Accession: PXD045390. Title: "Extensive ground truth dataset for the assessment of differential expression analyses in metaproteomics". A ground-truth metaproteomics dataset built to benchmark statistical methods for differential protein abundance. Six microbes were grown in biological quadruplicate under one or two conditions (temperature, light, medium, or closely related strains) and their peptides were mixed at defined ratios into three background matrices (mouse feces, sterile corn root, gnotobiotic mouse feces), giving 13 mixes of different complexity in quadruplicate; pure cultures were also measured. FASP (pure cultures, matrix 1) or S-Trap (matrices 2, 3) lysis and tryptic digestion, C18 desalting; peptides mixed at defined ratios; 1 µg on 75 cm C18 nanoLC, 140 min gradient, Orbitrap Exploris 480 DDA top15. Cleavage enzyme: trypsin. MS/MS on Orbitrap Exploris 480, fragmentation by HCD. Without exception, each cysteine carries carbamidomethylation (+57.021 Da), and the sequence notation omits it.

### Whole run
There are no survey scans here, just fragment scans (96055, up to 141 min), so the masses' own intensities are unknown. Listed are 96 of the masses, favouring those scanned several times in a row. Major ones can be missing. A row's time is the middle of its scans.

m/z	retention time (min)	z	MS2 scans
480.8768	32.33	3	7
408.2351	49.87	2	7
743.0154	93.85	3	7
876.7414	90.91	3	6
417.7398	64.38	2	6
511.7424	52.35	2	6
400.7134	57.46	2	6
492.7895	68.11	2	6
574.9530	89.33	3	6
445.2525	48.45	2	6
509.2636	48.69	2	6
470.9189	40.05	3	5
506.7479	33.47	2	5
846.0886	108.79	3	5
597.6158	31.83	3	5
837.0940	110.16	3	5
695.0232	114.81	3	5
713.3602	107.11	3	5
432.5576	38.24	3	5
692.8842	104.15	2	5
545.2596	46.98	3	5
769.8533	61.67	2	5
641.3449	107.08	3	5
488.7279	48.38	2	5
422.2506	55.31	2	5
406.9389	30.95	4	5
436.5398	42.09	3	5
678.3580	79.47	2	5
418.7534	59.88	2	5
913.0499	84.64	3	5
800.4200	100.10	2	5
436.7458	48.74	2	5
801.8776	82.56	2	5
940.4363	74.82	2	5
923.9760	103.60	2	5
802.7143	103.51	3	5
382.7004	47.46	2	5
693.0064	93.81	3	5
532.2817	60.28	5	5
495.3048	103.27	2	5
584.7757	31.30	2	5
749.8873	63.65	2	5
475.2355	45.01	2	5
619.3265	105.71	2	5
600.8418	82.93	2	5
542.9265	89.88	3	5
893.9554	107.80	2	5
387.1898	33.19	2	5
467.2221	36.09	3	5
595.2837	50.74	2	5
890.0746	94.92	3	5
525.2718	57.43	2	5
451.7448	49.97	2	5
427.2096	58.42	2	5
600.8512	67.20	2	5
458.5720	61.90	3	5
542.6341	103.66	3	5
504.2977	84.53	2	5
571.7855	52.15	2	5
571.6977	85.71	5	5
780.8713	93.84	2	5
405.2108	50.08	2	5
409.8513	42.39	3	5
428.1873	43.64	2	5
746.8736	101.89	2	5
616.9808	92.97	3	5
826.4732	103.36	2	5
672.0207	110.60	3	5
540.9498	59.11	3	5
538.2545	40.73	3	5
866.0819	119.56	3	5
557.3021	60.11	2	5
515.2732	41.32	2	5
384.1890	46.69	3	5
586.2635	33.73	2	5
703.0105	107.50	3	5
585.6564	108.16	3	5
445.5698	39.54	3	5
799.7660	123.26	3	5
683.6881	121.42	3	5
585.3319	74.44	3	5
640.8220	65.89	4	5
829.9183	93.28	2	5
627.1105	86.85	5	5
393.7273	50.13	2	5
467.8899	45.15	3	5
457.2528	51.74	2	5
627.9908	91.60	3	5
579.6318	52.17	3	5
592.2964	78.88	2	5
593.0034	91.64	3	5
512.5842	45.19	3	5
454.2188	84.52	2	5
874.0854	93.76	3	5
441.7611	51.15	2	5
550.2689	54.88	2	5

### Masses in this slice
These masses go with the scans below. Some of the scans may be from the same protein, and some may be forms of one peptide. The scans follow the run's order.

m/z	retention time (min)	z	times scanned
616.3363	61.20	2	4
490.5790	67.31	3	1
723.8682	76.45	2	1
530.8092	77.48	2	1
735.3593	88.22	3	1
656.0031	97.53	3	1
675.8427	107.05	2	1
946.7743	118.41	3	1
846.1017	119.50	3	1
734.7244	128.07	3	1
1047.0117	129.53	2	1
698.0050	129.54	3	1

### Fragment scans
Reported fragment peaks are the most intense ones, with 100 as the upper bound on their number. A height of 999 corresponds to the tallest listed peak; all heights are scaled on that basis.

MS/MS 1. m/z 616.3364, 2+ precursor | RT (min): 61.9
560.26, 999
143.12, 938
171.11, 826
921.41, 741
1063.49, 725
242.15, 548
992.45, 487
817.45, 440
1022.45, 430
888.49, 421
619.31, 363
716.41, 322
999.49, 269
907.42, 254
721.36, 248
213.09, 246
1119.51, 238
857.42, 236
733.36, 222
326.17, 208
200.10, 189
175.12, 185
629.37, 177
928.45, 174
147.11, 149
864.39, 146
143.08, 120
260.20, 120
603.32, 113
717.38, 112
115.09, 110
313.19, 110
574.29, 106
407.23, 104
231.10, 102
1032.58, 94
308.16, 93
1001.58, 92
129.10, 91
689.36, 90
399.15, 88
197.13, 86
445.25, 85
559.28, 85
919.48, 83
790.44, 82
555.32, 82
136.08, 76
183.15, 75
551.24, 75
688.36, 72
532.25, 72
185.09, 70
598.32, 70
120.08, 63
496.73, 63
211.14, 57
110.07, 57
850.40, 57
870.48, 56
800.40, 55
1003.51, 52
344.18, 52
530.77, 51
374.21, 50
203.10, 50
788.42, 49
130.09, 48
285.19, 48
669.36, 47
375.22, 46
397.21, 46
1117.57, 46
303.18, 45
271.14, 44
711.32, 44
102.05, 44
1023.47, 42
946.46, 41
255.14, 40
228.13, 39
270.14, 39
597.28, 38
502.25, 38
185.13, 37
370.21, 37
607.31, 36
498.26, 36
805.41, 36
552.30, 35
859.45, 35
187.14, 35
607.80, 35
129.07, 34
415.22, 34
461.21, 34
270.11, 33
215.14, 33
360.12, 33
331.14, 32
What each peak is:
* 175.12 = y1+ +R
* 629.37 = y6+
* 716.41 = y7+ +S
* 817.45 = y8+ +T
* 888.49 = y9+ +A
* 1001.58 = y10+ +I
* 231.10 = b2+ +ET
* 344.18 = b3+ +I
* 415.22 = b4+ +A
* 870.48 = y9-H2O+
* 213.09 = b2-H2O+
* 326.17 = b3-H2O+
* 397.21 = b4-H2O+
* 498.26 = b5-H2O+
* 102.05 = a1+
* 203.10 = a2+
What it could be:
1. ETIATSGANLVR | firm
From: Poly(3-hydroxyalkanoate) polymerase (PHA synthase) (phaC, Q1MHH7, Rhizobium johnstonii)
Probably co-isolated: AVAAGMNPM(+15.99)DLK/2 at m/z 617.30, with y1+ 147.11, b2+ 171.11, b3+ 242.15, y2+ 260.20, b4+ 313.19, b5+ 370.21, y3+ 375.22, y5+ 619.31, y6+ 733.36, y7+ 864.39, y8+ 921.41, y9+ 992.45, y10+ 1063.49

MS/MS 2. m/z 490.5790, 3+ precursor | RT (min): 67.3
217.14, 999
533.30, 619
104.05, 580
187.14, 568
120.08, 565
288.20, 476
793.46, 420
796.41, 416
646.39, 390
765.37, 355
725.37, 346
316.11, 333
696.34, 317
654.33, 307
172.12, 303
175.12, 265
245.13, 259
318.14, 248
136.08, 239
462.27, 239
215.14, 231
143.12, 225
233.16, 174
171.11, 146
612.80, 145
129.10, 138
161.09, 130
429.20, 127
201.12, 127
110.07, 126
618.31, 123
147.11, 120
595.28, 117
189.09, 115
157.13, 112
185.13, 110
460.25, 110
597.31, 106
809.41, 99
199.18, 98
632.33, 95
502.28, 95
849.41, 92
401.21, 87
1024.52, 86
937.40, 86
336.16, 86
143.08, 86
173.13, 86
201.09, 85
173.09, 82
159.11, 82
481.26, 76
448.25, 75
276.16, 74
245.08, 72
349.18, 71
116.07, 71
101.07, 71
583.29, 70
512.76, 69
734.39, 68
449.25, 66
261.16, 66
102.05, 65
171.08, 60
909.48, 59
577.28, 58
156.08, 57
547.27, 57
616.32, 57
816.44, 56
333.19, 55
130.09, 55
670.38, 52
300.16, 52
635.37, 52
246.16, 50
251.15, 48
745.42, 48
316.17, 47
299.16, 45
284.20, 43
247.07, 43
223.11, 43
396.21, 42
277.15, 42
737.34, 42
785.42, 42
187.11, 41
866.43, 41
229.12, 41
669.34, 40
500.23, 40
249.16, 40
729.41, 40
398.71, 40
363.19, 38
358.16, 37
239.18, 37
What each peak is:
* 175.12 = y1+ +R
* 288.20 = y2+ +L
* 460.25 = y4+ +GD
* 597.31 = y5+ +H
* 299.16 = y5++
* 654.33 = y6+ +G
* 725.37 = y7+ +A
* 363.19 = y7++
* 796.41 = y8+ +A
* 398.71 = y8++
* 909.48 = y9+ +I
* 1024.52 = y10+ +D
* 512.76 = y10++
* 577.28 = y11++ +E
* 612.80 = y12++ +A
* 669.34 = y13++ +L
* 245.13 = b2+ +ML
* 316.17 = b3+ +A
* 217.14 = a2+
* 300.16 = int DIA
* 316.11 = int AED
* 358.16 = int EDI
* 429.20 = int LAED
* 102.05 = E immonium
* 104.05 = M immonium
* 110.07 = H immonium
What it could be:
1. MLAEDIAAGHGDLR via the M+1 peak | firm
From: Poly(3-hydroxyalkanoate) polymerase (PHA synthase) (phaC, Q1MHH7, Rhizobium johnstonii)

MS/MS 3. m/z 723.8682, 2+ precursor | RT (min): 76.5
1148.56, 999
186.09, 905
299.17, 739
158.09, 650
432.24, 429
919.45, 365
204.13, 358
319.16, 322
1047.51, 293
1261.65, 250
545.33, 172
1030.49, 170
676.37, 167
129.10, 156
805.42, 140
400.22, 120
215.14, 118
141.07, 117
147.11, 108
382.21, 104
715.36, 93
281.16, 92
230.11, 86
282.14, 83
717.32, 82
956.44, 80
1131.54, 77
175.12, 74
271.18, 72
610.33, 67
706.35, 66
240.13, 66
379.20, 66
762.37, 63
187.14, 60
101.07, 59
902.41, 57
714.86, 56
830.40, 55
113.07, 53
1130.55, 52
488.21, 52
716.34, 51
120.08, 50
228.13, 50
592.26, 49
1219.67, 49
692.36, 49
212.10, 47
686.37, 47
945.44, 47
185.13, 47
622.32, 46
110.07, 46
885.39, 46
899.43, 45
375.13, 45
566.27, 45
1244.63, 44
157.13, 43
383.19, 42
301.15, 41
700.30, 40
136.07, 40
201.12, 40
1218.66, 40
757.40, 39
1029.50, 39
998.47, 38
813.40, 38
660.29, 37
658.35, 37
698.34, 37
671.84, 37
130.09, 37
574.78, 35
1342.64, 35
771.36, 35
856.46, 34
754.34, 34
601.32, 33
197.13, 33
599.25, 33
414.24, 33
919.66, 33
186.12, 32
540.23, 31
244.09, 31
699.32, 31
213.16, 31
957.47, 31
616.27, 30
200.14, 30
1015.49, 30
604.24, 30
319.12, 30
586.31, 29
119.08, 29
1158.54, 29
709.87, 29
What each peak is:
* 147.11 = y1+ +K
* 204.13 = y2+ +G
* 319.16 = y3+ +D
* 432.24 = y4+ +L
* 545.33 = y5+ +I
* 676.37 = y6+ +M
* 805.42 = y7+ +E
* 919.45 = y8+ +N
* 1047.51 = y9+ +Q
* 1148.56 = y10+ +T
* 574.78 = y10++
* 1261.65 = y11+ +L
* 186.09 = b2+ +NA
* 299.17 = b3+ +L
* 400.22 = b4+ +T
* 771.36 = b7+ +QNE
* 1015.49 = b9+ +MI
* 129.10 = y1-H2O+
* 130.09 = y1-NH3+
* 186.12 = y2-H2O+
* 301.15 = y3-H2O+
* 414.24 = y4-H2O+
* 658.35 = y6-H2O+
* 1029.50 = y9-H2O+
* 1030.49 = y9-NH3+
* 1130.55 = y10-H2O+
* 1131.54 = y10-NH3+
* 566.27 = y10-NH3++
* 1244.63 = y11-NH3+
* 622.32 = y11-H2O++
* 281.16 = b3-H2O+
* 282.14 = b3-NH3+
* 382.21 = b4-H2O+
* 383.19 = b4-NH3+
* 754.34 = b7-NH3+
* 158.09 = a2+
* 271.18 = a3+
* 714.86 = p-H2O++
* 715.36 = p-NH3++
* 157.13 = int AL-CO
* 185.13 = int AL
* 187.14 = int LT-CO
* 197.13 = int LT-H2O
* 212.10 = int TQ-H2O
* 215.14 = int LT
* 230.11 = int TQ
* 244.09 = int NE
* 375.13 = int NEM
* 488.21 = int NEMI
* 101.07 = Q immonium
What it could be:
1. NALTQNEMILDGK | firm
From: Poly(3-hydroxyalkanoate) polymerase (PHA synthase) (phaC, Q1MHH7, Rhizobium johnstonii)

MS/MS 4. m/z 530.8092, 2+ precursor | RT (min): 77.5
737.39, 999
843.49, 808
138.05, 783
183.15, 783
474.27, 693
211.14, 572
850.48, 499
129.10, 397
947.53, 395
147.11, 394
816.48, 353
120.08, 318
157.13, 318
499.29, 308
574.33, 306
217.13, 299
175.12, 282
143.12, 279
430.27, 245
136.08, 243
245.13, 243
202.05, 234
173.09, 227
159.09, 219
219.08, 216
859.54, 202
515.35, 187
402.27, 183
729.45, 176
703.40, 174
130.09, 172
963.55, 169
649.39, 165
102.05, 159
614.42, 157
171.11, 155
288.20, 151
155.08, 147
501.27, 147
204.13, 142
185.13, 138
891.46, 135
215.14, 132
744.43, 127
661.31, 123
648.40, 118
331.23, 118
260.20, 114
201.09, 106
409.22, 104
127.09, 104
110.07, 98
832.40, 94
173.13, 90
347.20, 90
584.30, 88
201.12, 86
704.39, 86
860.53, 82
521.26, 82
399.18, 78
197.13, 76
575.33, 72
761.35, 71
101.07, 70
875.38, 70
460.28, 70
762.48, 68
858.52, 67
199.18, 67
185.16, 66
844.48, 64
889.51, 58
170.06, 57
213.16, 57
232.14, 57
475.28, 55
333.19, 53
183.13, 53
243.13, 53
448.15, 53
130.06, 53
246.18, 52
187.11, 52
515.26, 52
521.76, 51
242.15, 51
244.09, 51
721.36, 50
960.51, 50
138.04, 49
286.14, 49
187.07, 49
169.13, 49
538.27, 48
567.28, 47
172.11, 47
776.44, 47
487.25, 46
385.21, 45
What each peak is:
* 175.12 = y1+ +R
* 347.20 = y3+ +AT
* 460.28 = y4+ +L
* 574.33 = y5+ +N
* 737.39 = y6+ +Y
* 850.48 = y7+ +I
* 947.53 = y8+ +P
* 474.27 = y8++
* 211.14 = b2+ +IP
* 584.30 = b5-NH3+
* 183.15 = a2+
* 136.08 = Y immonium
What it could be:
1. IPIYNLATR | firm
From: Poly(3-hydroxyalkanoate) polymerase (PHA synthase) (phaC, Q1MHH7, Rhizobium johnstonii)
Probably co-isolated: AM(+15.99)NDVLAALK/2 at m/z 531.29, with y1+ 147.11, b2+ 219.08, y2+ 260.20, y3+ 331.23, y4+ 402.27, y5+ 515.35, y6+ 614.42, y7+ 729.45, y8+ 843.49

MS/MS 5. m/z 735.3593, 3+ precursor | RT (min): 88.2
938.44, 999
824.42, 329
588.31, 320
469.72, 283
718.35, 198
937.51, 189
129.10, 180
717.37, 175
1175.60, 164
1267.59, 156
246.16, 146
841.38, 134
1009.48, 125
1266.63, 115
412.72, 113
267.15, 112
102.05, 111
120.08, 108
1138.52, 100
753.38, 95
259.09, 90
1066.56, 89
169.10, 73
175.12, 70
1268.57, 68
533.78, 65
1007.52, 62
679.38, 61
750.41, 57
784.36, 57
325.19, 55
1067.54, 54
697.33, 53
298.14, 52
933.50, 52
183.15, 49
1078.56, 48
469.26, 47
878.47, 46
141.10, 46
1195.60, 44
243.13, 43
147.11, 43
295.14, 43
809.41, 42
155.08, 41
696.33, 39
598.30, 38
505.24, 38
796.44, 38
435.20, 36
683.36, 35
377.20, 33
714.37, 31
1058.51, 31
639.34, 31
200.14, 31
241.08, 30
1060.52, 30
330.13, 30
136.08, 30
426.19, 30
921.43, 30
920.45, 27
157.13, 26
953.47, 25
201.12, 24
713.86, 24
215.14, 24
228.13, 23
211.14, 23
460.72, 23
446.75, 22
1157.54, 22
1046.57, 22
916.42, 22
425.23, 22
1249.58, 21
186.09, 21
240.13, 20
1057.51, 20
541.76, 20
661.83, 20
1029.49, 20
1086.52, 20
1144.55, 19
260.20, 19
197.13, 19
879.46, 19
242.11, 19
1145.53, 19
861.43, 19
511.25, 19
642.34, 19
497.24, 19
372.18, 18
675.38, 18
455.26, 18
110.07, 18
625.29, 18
What each peak is:
* 175.12 = y1+ +R
* 435.20 = y3+ +ME
* 697.33 = y5+ +YV
* 784.36 = y6+ +S
* 841.38 = y7+ +G
* 938.44 = y8+ +P
* 469.72 = y8++
* 1009.48 = y9+ +A
* 505.24 = y9++
* 1138.52 = y10+ +E
* 639.34 = b7+
* 753.38 = b8+ +N
* 377.20 = b8++
* 824.42 = b9+ +A
* 412.72 = b9++
* 937.51 = b10+ +I
* 469.26 = b10++
* 1066.56 = b11+ +E
* 533.78 = b11++
* 1195.60 = b12+ +E
* 598.30 = b12++
* 1266.63 = b13+ +A
* 460.72 = y8-H2O++
* 141.10 = int AP-CO
* 155.08 = int PG
* 169.10 = int AP
* 186.09 = int NA
* 200.14 = int LN-CO
* 215.14 = int IE-CO
* 228.13 = int LN
* 241.08 = int EE-H2O
* 242.11 = int PGS
* 243.13 = int IE
* 259.09 = int EE
* 298.14 = int EAP
* 330.13 = int EEA
* 372.18 = int IEE
* 511.25 = int PGGDAL
* 102.05 = E immonium
* 136.08 = Y immonium
What it could be:
1. KPGGDALNAIEEAPGSYVMER | firm
From: Poly(3-hydroxyalkanoate) polymerase (PHA synthase) (phaC, Q1MHH7, Rhizobium johnstonii)
Probably co-isolated: FFPAEQAGGAAYLK/2 at m/z 735.38, with y1+ 147.11, y2+ 260.20, b2+ 295.14, y8+ 750.41, y9+ 878.47, y10+ 1007.52, y12+ 1175.60

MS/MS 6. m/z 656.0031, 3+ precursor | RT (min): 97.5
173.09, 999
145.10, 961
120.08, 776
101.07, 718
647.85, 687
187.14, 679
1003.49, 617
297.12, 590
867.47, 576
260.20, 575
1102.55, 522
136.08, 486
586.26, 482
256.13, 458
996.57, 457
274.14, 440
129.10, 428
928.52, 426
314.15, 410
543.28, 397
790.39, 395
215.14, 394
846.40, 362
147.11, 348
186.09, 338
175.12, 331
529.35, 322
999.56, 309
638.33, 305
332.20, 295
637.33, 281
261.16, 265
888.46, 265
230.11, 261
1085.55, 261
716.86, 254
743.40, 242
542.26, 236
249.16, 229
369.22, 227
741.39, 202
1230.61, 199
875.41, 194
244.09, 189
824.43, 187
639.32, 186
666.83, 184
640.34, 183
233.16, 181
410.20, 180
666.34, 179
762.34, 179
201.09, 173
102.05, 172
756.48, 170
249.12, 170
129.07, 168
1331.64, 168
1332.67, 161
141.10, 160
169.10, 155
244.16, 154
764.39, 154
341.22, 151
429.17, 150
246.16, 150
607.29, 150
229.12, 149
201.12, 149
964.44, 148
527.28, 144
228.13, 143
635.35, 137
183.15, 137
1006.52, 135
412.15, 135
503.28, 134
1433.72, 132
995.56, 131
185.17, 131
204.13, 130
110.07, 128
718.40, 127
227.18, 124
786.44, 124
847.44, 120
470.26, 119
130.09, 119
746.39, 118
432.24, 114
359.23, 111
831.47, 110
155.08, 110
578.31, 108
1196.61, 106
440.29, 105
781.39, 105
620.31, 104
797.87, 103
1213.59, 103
What each peak is:
* 147.11 = y1+ +K
* 260.20 = y2+ +L
* 432.24 = y4+ +GD
* 503.28 = y5+ +A
* 640.34 = y6+ +H
* 741.39 = y7+ +T
* 888.46 = y8+ +F
* 1003.49 = y9+ +D
* 1102.55 = y10+ +V
* 1230.61 = y11+ +Q
* 1331.64 = y12+ +T
* 666.34 = y12++
* 716.86 = y13++ +T
* 790.39 = y14++ +F
* 173.09 = b2+ +TA
* 274.14 = b3+ +T
* 635.35 = b6+ +LFT
* 129.10 = y1-H2O+
* 130.09 = y1-NH3+
* 543.28 = y10-NH3++
* 1213.59 = y11-NH3+
* 607.29 = y11-NH3++
* 781.39 = y14-H2O++
* 155.08 = b2-H2O+
* 256.13 = b3-H2O+
* 369.22 = b4-H2O+
* 145.10 = a2+
* 244.09 = int AGD
* 101.07 = Q immonium
* 110.07 = H immonium
* 120.08 = F immonium
What it could be:
1. TATLFTTQVDFTHAGDLK | firm
From: Poly(3-hydroxyalkanoate) polymerase (PHA synthase) (phaC, Q1MHH7, Rhizobium johnstonii)

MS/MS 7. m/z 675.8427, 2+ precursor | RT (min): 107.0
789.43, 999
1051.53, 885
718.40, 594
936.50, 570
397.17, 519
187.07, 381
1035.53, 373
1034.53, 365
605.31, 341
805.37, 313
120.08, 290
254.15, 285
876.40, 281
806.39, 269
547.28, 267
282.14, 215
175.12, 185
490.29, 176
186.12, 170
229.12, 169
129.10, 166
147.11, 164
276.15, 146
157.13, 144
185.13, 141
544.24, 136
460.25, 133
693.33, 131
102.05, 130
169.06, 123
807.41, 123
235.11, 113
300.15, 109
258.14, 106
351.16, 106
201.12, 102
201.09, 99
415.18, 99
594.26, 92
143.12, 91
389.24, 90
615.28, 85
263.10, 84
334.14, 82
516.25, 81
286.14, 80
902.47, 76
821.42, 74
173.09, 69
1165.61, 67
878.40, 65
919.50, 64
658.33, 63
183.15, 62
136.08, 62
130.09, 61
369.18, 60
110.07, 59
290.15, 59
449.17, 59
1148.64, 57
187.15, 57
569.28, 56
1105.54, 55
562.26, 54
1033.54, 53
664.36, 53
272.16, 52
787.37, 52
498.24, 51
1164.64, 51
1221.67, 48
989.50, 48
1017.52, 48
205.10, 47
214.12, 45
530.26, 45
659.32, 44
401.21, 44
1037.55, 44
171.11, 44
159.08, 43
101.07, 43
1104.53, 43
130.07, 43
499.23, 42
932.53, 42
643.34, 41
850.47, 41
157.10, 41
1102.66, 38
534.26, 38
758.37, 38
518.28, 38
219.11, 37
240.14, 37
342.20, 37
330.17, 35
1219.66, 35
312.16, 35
What each peak is:
* 147.11 = y1+ +K
* 276.15 = y2+ +E
* 389.24 = y3+ +I
* 490.29 = y4+ +T
* 605.31 = y5+ +D
* 718.40 = y6+ +L
* 789.43 = y7+ +A
* 936.50 = y8+ +F
* 1051.53 = y9+ +D
* 187.07 = b2+ +EG
* 300.15 = b3+ +I
* 415.18 = b4+ +D
* 129.10 = y1-H2O+
* 130.09 = y1-NH3+
* 258.14 = y2-H2O+
* 169.06 = b2-H2O+
* 282.14 = b3-H2O+
* 397.17 = b4-H2O+
* 544.24 = b5-H2O+
* 615.28 = b6-H2O+
* 102.05 = a1+
* 159.08 = a2+
* 272.16 = a3+
* 143.12 = int GI-CO
* 157.13 = int AL-CO
* 171.11 = int GI
* 185.13 = int AL
* 201.12 = int ID-CO
* 219.11 = int FA
* 229.12 = int ID
* 235.11 = int DF-CO
* 263.10 = int DF
* 286.14 = int GID
* 334.14 = int DFA
* 120.08 = F immonium
What it could be:
1. EGIDFALDTIEK | firm
From: Poly(3-hydroxyalkanoate) polymerase (PHA synthase) (phaC, Q1MHH7, Rhizobium johnstonii)
Probably co-isolated: NVGDHAVLLDIAEESGLDR/3 at m/z 675.01, with y1+ 175.12, b2+ 214.12, y2+ 290.15, y4+ 460.25, y5+ 547.28, b6+ 594.26, b7+ 693.33, y7+ 805.37, y8+ 876.40, b9+ 919.50, b10+ 1034.53

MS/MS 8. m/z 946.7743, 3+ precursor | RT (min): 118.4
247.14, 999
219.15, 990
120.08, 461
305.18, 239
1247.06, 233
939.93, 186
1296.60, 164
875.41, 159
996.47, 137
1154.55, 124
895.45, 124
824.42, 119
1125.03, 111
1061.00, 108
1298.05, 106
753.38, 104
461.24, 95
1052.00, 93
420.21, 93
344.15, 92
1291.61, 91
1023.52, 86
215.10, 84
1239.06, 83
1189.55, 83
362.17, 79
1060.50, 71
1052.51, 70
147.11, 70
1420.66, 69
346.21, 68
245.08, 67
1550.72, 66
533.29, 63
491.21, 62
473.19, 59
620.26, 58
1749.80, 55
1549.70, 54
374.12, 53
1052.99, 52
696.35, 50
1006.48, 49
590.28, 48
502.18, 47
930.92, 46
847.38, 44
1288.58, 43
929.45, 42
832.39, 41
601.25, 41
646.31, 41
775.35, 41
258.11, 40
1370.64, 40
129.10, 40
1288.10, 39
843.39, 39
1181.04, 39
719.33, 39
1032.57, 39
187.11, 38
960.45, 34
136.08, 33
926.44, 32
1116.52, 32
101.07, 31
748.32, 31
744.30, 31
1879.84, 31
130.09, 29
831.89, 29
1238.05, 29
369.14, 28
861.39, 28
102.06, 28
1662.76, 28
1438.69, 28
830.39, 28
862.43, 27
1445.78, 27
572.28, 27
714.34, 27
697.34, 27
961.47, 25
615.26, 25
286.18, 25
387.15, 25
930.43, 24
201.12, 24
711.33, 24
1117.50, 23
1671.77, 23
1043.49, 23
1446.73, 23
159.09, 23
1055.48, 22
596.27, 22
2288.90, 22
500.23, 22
What each peak is:
* 147.11 = y1+ +K
* 305.18 = y3+ +GT
* 420.21 = y4+ +D
* 533.29 = y5+ +L
* 696.35 = y6+ +Y
* 753.38 = y7+ +G
* 824.42 = y8+ +A
* 895.45 = y9+ +A
* 1023.52 = y10+ +Q
* 1154.55 = y11+ +M
* 1291.61 = y12+ +H
* 646.31 = y12++
* 1420.66 = y13+ +E
* 1549.70 = y14+ +E
* 775.35 = y14++
* 1662.76 = y15+ +L
* 831.89 = y15++
* 1749.80 = y16+ +S
* 875.41 = y16++
* 939.93 = y17++ +E
* 996.47 = y18++ +L
* 1060.50 = y19++ +Q
* 1125.03 = y20++ +E
* 1189.55 = y21++ +E
* 1247.06 = y22++ +D
* 1296.60 = y23++ +V
* 247.14 = b2+ +VF
* 346.21 = b3+ +V
* 461.24 = b4+ +D
* 590.28 = b5+ +E
* 719.33 = b6+ +E
* 847.38 = b7+ +Q
* 129.10 = y1-H2O+
* 130.09 = y1-NH3+
* 1006.48 = y10-NH3+
* 930.92 = y17-H2O++
* 1052.00 = y19-NH3++
* 1116.52 = y20-NH3++
* 1181.04 = y21-NH3++
* 1238.05 = y22-H2O++
* 572.28 = b5-H2O+
* 219.15 = a2+
* 187.11 = int VD-CO
* 201.12 = int SL
* 215.10 = int VD
* 245.08 = int DE
* 258.11 = int EQ
* 344.15 = int VDE
* 362.17 = int FVD
* 369.14 = int EEQ-H2O
* 374.12 = int DEE
* 387.15 = int EEQ
* 473.19 = int VDEE
* 491.21 = int FVDE
* 502.18 = int DEEQ
* 101.07 = Q immonium
* 102.06 = E immonium
* 120.08 = F immonium
* 136.08 = Y immonium
* 832.39 = y15++ isotope
* 1061.00 = y19++ isotope
What it could be:
1. VFVDEEQLESLEEHMQAAGYLDGTK | firm
From: Poly(3-hydroxyalkanoate) polymerase (PHA synthase) (phaC, Q1MHH7, Rhizobium johnstonii)

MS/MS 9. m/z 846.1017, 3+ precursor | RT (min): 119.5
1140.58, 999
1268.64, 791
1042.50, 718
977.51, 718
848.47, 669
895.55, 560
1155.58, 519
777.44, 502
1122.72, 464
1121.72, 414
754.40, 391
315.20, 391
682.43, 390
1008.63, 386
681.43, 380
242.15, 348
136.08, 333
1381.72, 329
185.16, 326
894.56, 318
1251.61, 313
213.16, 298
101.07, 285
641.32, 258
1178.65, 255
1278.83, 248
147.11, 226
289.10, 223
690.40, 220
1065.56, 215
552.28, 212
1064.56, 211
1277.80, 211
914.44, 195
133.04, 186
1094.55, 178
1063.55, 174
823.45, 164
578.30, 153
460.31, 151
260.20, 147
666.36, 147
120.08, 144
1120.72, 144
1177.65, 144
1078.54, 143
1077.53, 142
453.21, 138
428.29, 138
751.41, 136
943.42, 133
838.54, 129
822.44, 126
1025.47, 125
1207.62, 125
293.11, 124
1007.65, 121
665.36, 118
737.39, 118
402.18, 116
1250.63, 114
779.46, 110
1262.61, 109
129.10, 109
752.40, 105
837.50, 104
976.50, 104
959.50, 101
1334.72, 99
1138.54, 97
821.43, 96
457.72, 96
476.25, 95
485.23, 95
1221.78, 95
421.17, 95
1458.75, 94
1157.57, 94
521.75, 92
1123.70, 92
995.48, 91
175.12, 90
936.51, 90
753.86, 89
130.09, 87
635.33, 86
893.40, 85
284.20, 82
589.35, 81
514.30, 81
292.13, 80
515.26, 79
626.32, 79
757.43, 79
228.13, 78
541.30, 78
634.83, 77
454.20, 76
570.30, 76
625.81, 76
What each peak is:
* 147.11 = y1+ +K
* 260.20 = y2+ +L
* 460.31 = y4+ +TV
* 589.35 = y5+ +E
* 690.40 = y6+ +T
* 777.44 = y7+ +S
* 848.47 = y8+ +A
* 977.51 = y9+ +E
* 1140.58 = y10+ +Y
* 1268.64 = y11+ +Q
* 634.83 = y11++
* 1381.72 = y12+ +I
* 213.16 = b2+ +VI
* 284.20 = b3+ +A
* 641.32 = b6+ +QND
* 754.40 = b7+ +I
* 914.44 = b8+ +C
* 1042.50 = b9+ +Q
* 1155.58 = b10+ +I
* 129.10 = y1-H2O+
* 130.09 = y1-NH3+
* 959.50 = y9-H2O+
* 1250.63 = y11-H2O+
* 1251.61 = y11-NH3+
* 625.81 = y11-H2O++
* 737.39 = b7-NH3+
* 1025.47 = b9-NH3+
* 1138.54 = b10-NH3+
* 185.16 = a2+
* 242.15 = int QI
* 289.10 = int CQ
* 292.13 = int QY
* 293.11 = int YE
* 402.18 = int ICQ
* 421.17 = int QYE
* 515.26 = int ICQI
* 101.07 = Q immonium
* 133.04 = C(cam) immonium
* 136.08 = Y immonium
* 635.33 = y11++ isotope
What it could be:
1. VIAQNDICQIIQYEASTETVLK | firm
From: Poly(3-hydroxyalkanoate) polymerase (PHA synthase) (phaC, Q1MHH7, Rhizobium johnstonii)

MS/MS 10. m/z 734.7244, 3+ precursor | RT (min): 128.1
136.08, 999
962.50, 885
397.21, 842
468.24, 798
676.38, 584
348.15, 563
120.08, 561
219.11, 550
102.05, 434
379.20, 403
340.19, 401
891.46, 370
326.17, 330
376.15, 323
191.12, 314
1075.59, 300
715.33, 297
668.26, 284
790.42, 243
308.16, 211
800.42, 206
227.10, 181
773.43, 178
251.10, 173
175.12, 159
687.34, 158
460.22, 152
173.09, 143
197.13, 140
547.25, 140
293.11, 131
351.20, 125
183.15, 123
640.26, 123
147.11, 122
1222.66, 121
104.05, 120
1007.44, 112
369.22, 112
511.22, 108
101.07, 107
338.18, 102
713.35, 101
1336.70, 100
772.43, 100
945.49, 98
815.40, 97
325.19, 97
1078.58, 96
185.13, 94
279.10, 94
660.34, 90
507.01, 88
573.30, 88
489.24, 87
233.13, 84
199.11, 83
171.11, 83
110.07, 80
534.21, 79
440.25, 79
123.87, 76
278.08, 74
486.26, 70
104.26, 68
What each peak is:
* 175.12 = y1+ +R
* 338.18 = y2+ +Y
* 676.38 = y5+ +PQL
* 790.42 = y6+ +N
* 891.46 = y7+ +T
* 962.50 = y8+ +A
* 1075.59 = y9+ +I
* 1222.66 = y10+ +F
* 1336.70 = y11+ +N
* 326.17 = b3+ +(-17.03)-QIT
* 397.21 = b4+ +A
* 468.24 = b5+ +A
* 945.49 = y8-NH3+
* 660.34 = y11-NH3++
* 308.16 = b3-H2O+
* 379.20 = b4-H2O+
* 197.13 = a2+
* 369.22 = a4+
* 440.25 = a5+
* 173.09 = int TA
* 185.13 = int AL
* 199.11 = int PT
* 460.22 = int PTNF
* 573.30 = int PTNFI
* 101.07 = Q immonium
* 120.08 = F immonium
* 136.08 = Y immonium
What it could be:
1. (-17.03)-QITAALSPTNFIATNPQLYR | firm
From: Poly(3-hydroxyalkanoate) polymerase (PHA synthase) (phaC, Q1MHH7, Rhizobium johnstonii)

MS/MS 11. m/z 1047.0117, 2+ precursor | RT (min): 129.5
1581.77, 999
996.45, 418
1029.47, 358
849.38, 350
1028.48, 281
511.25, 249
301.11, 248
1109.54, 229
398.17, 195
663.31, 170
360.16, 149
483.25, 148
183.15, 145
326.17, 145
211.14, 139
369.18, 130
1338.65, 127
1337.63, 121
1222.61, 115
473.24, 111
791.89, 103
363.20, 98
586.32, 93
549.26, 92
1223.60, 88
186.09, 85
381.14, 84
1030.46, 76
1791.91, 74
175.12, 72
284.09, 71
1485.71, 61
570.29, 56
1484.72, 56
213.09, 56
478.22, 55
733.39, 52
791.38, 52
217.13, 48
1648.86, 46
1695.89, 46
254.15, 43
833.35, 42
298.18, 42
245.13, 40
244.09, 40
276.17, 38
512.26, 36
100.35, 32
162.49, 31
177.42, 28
What each peak is:
* 175.12 = y1+ +R
* 276.17 = y2+ +T
* 363.20 = y3+ +S
* 478.22 = y4+ +D
* 549.26 = y5+ +A
* 663.31 = y6+ +N
* 849.38 = y7+ +W
* 996.45 = y8+ +F
* 1109.54 = y9+ +L
* 1222.61 = y10+ +L
* 1337.63 = y11+ +D
* 1484.72 = y12+ +F
* 1581.77 = y13+ +P
* 791.38 = y13++
* 1791.91 = y15+ +PL
* 186.09 = b2+ +GQ
* 301.11 = b3+ +D
* 398.17 = b4+ +P
* 511.25 = b5+ +L
* 284.09 = b3-NH3+
* 381.14 = b4-NH3+
* 483.25 = a5+
* 183.15 = int PL-CO
* 211.14 = int PL
* 213.09 = int DP
* 244.09 = int QD
* 245.13 = int PF
* 326.17 = int DPL
* 360.16 = int PFD
* 473.24 = int LPFD
* 570.29 = int PLPFD
* 586.32 = int PFDLL
* 733.39 = int PFDLLF
* 791.89 = y13++ isotope
* 1338.65 = y11+ isotope
What it could be:
1. GQDPLPFDLLFWNADSTR via the M+1 peak | firm
From: Poly(3-hydroxyalkanoate) polymerase (PHA synthase) (phaC, Q1MHH7, Rhizobium johnstonii)

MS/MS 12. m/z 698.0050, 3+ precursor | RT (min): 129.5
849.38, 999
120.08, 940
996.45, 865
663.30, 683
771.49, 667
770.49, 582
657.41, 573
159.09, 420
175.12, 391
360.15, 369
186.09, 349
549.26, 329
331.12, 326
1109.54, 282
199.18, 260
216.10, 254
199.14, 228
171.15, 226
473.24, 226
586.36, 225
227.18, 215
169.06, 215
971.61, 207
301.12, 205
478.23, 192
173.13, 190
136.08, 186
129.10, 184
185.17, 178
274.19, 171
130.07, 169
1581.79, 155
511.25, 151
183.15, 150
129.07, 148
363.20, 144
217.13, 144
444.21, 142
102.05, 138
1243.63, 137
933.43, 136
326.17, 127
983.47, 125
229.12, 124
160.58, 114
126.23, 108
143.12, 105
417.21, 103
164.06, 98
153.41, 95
What each peak is:
* 175.12 = y1+ +R
* 363.20 = y3+ +ST
* 478.23 = y4+ +D
* 549.26 = y5+ +A
* 663.30 = y6+ +N
* 849.38 = y7+ +W
* 996.45 = y8+ +F
* 1109.54 = y9+ +L
* 1581.79 = y13+
* 186.09 = b2+ +GQ
* 301.12 = b3+ +D
* 511.25 = b5+ +PL
* 983.47 = b9+
* 1243.63 = b11+ +LF
* 169.06 = b2-NH3+
* 199.18 = int LL-CO
* 227.18 = int LL
* 229.12 = int DL
* 326.17 = int DPL
* 360.15 = int PFD
* 473.24 = int LPFD
* 120.08 = F immonium
* 159.09 = W immonium
What it could be:
1. GQDPLPFDLLFWNADSTR | good
From: Poly(3-hydroxyalkanoate) polymerase (PHA synthase) (phaC, Q1MHH7, Rhizobium johnstonii)
Probably co-isolated: TNDIAGDGTTTATVLAQAIVR/3 at m/z 696.70, with b2+ 216.10, y2+ 274.19, b3+ 331.12, b4+ 444.21, y6+ 657.41, y7+ 770.49

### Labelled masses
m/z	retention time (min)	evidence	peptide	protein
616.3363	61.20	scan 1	ETIATSGANLVR	phaC
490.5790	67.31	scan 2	MLAEDIAAGHGDLR via the M+1 peak	phaC
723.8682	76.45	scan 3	NALTQNEMILDGK	phaC
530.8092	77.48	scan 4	IPIYNLATR	phaC
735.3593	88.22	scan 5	KPGGDALNAIEEAPGSYVMER	phaC
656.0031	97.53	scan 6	TATLFTTQVDFTHAGDLK	phaC
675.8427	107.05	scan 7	EGIDFALDTIEK	phaC
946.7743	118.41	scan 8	VFVDEEQLESLEEHMQAAGYLDGTK	phaC
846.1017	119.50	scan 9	VIAQNDICQIIQYEASTETVLK	phaC
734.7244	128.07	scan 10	(-17.03)-QITAALSPTNFIATNPQLYR	phaC
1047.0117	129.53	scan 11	GQDPLPFDLLFWNADSTR via the M+1 peak	phaC
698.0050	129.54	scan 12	GQDPLPFDLLFWNADSTR	phaC

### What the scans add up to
- Scans 1, 2, 3, 4, 5, 6, 7, 8, 9, 10, 11 and 12: 11 peptides of Poly(3-hydroxyalkanoate) polymerase (PHA synthase) (phaC, Q1MHH7, Rhizobium johnstonii). These scans cover residues 190-221, 225-238, 260-281, 339-350, 386-428, 453-470, 487-499, 508-516 and 605-625 of its 626 residues.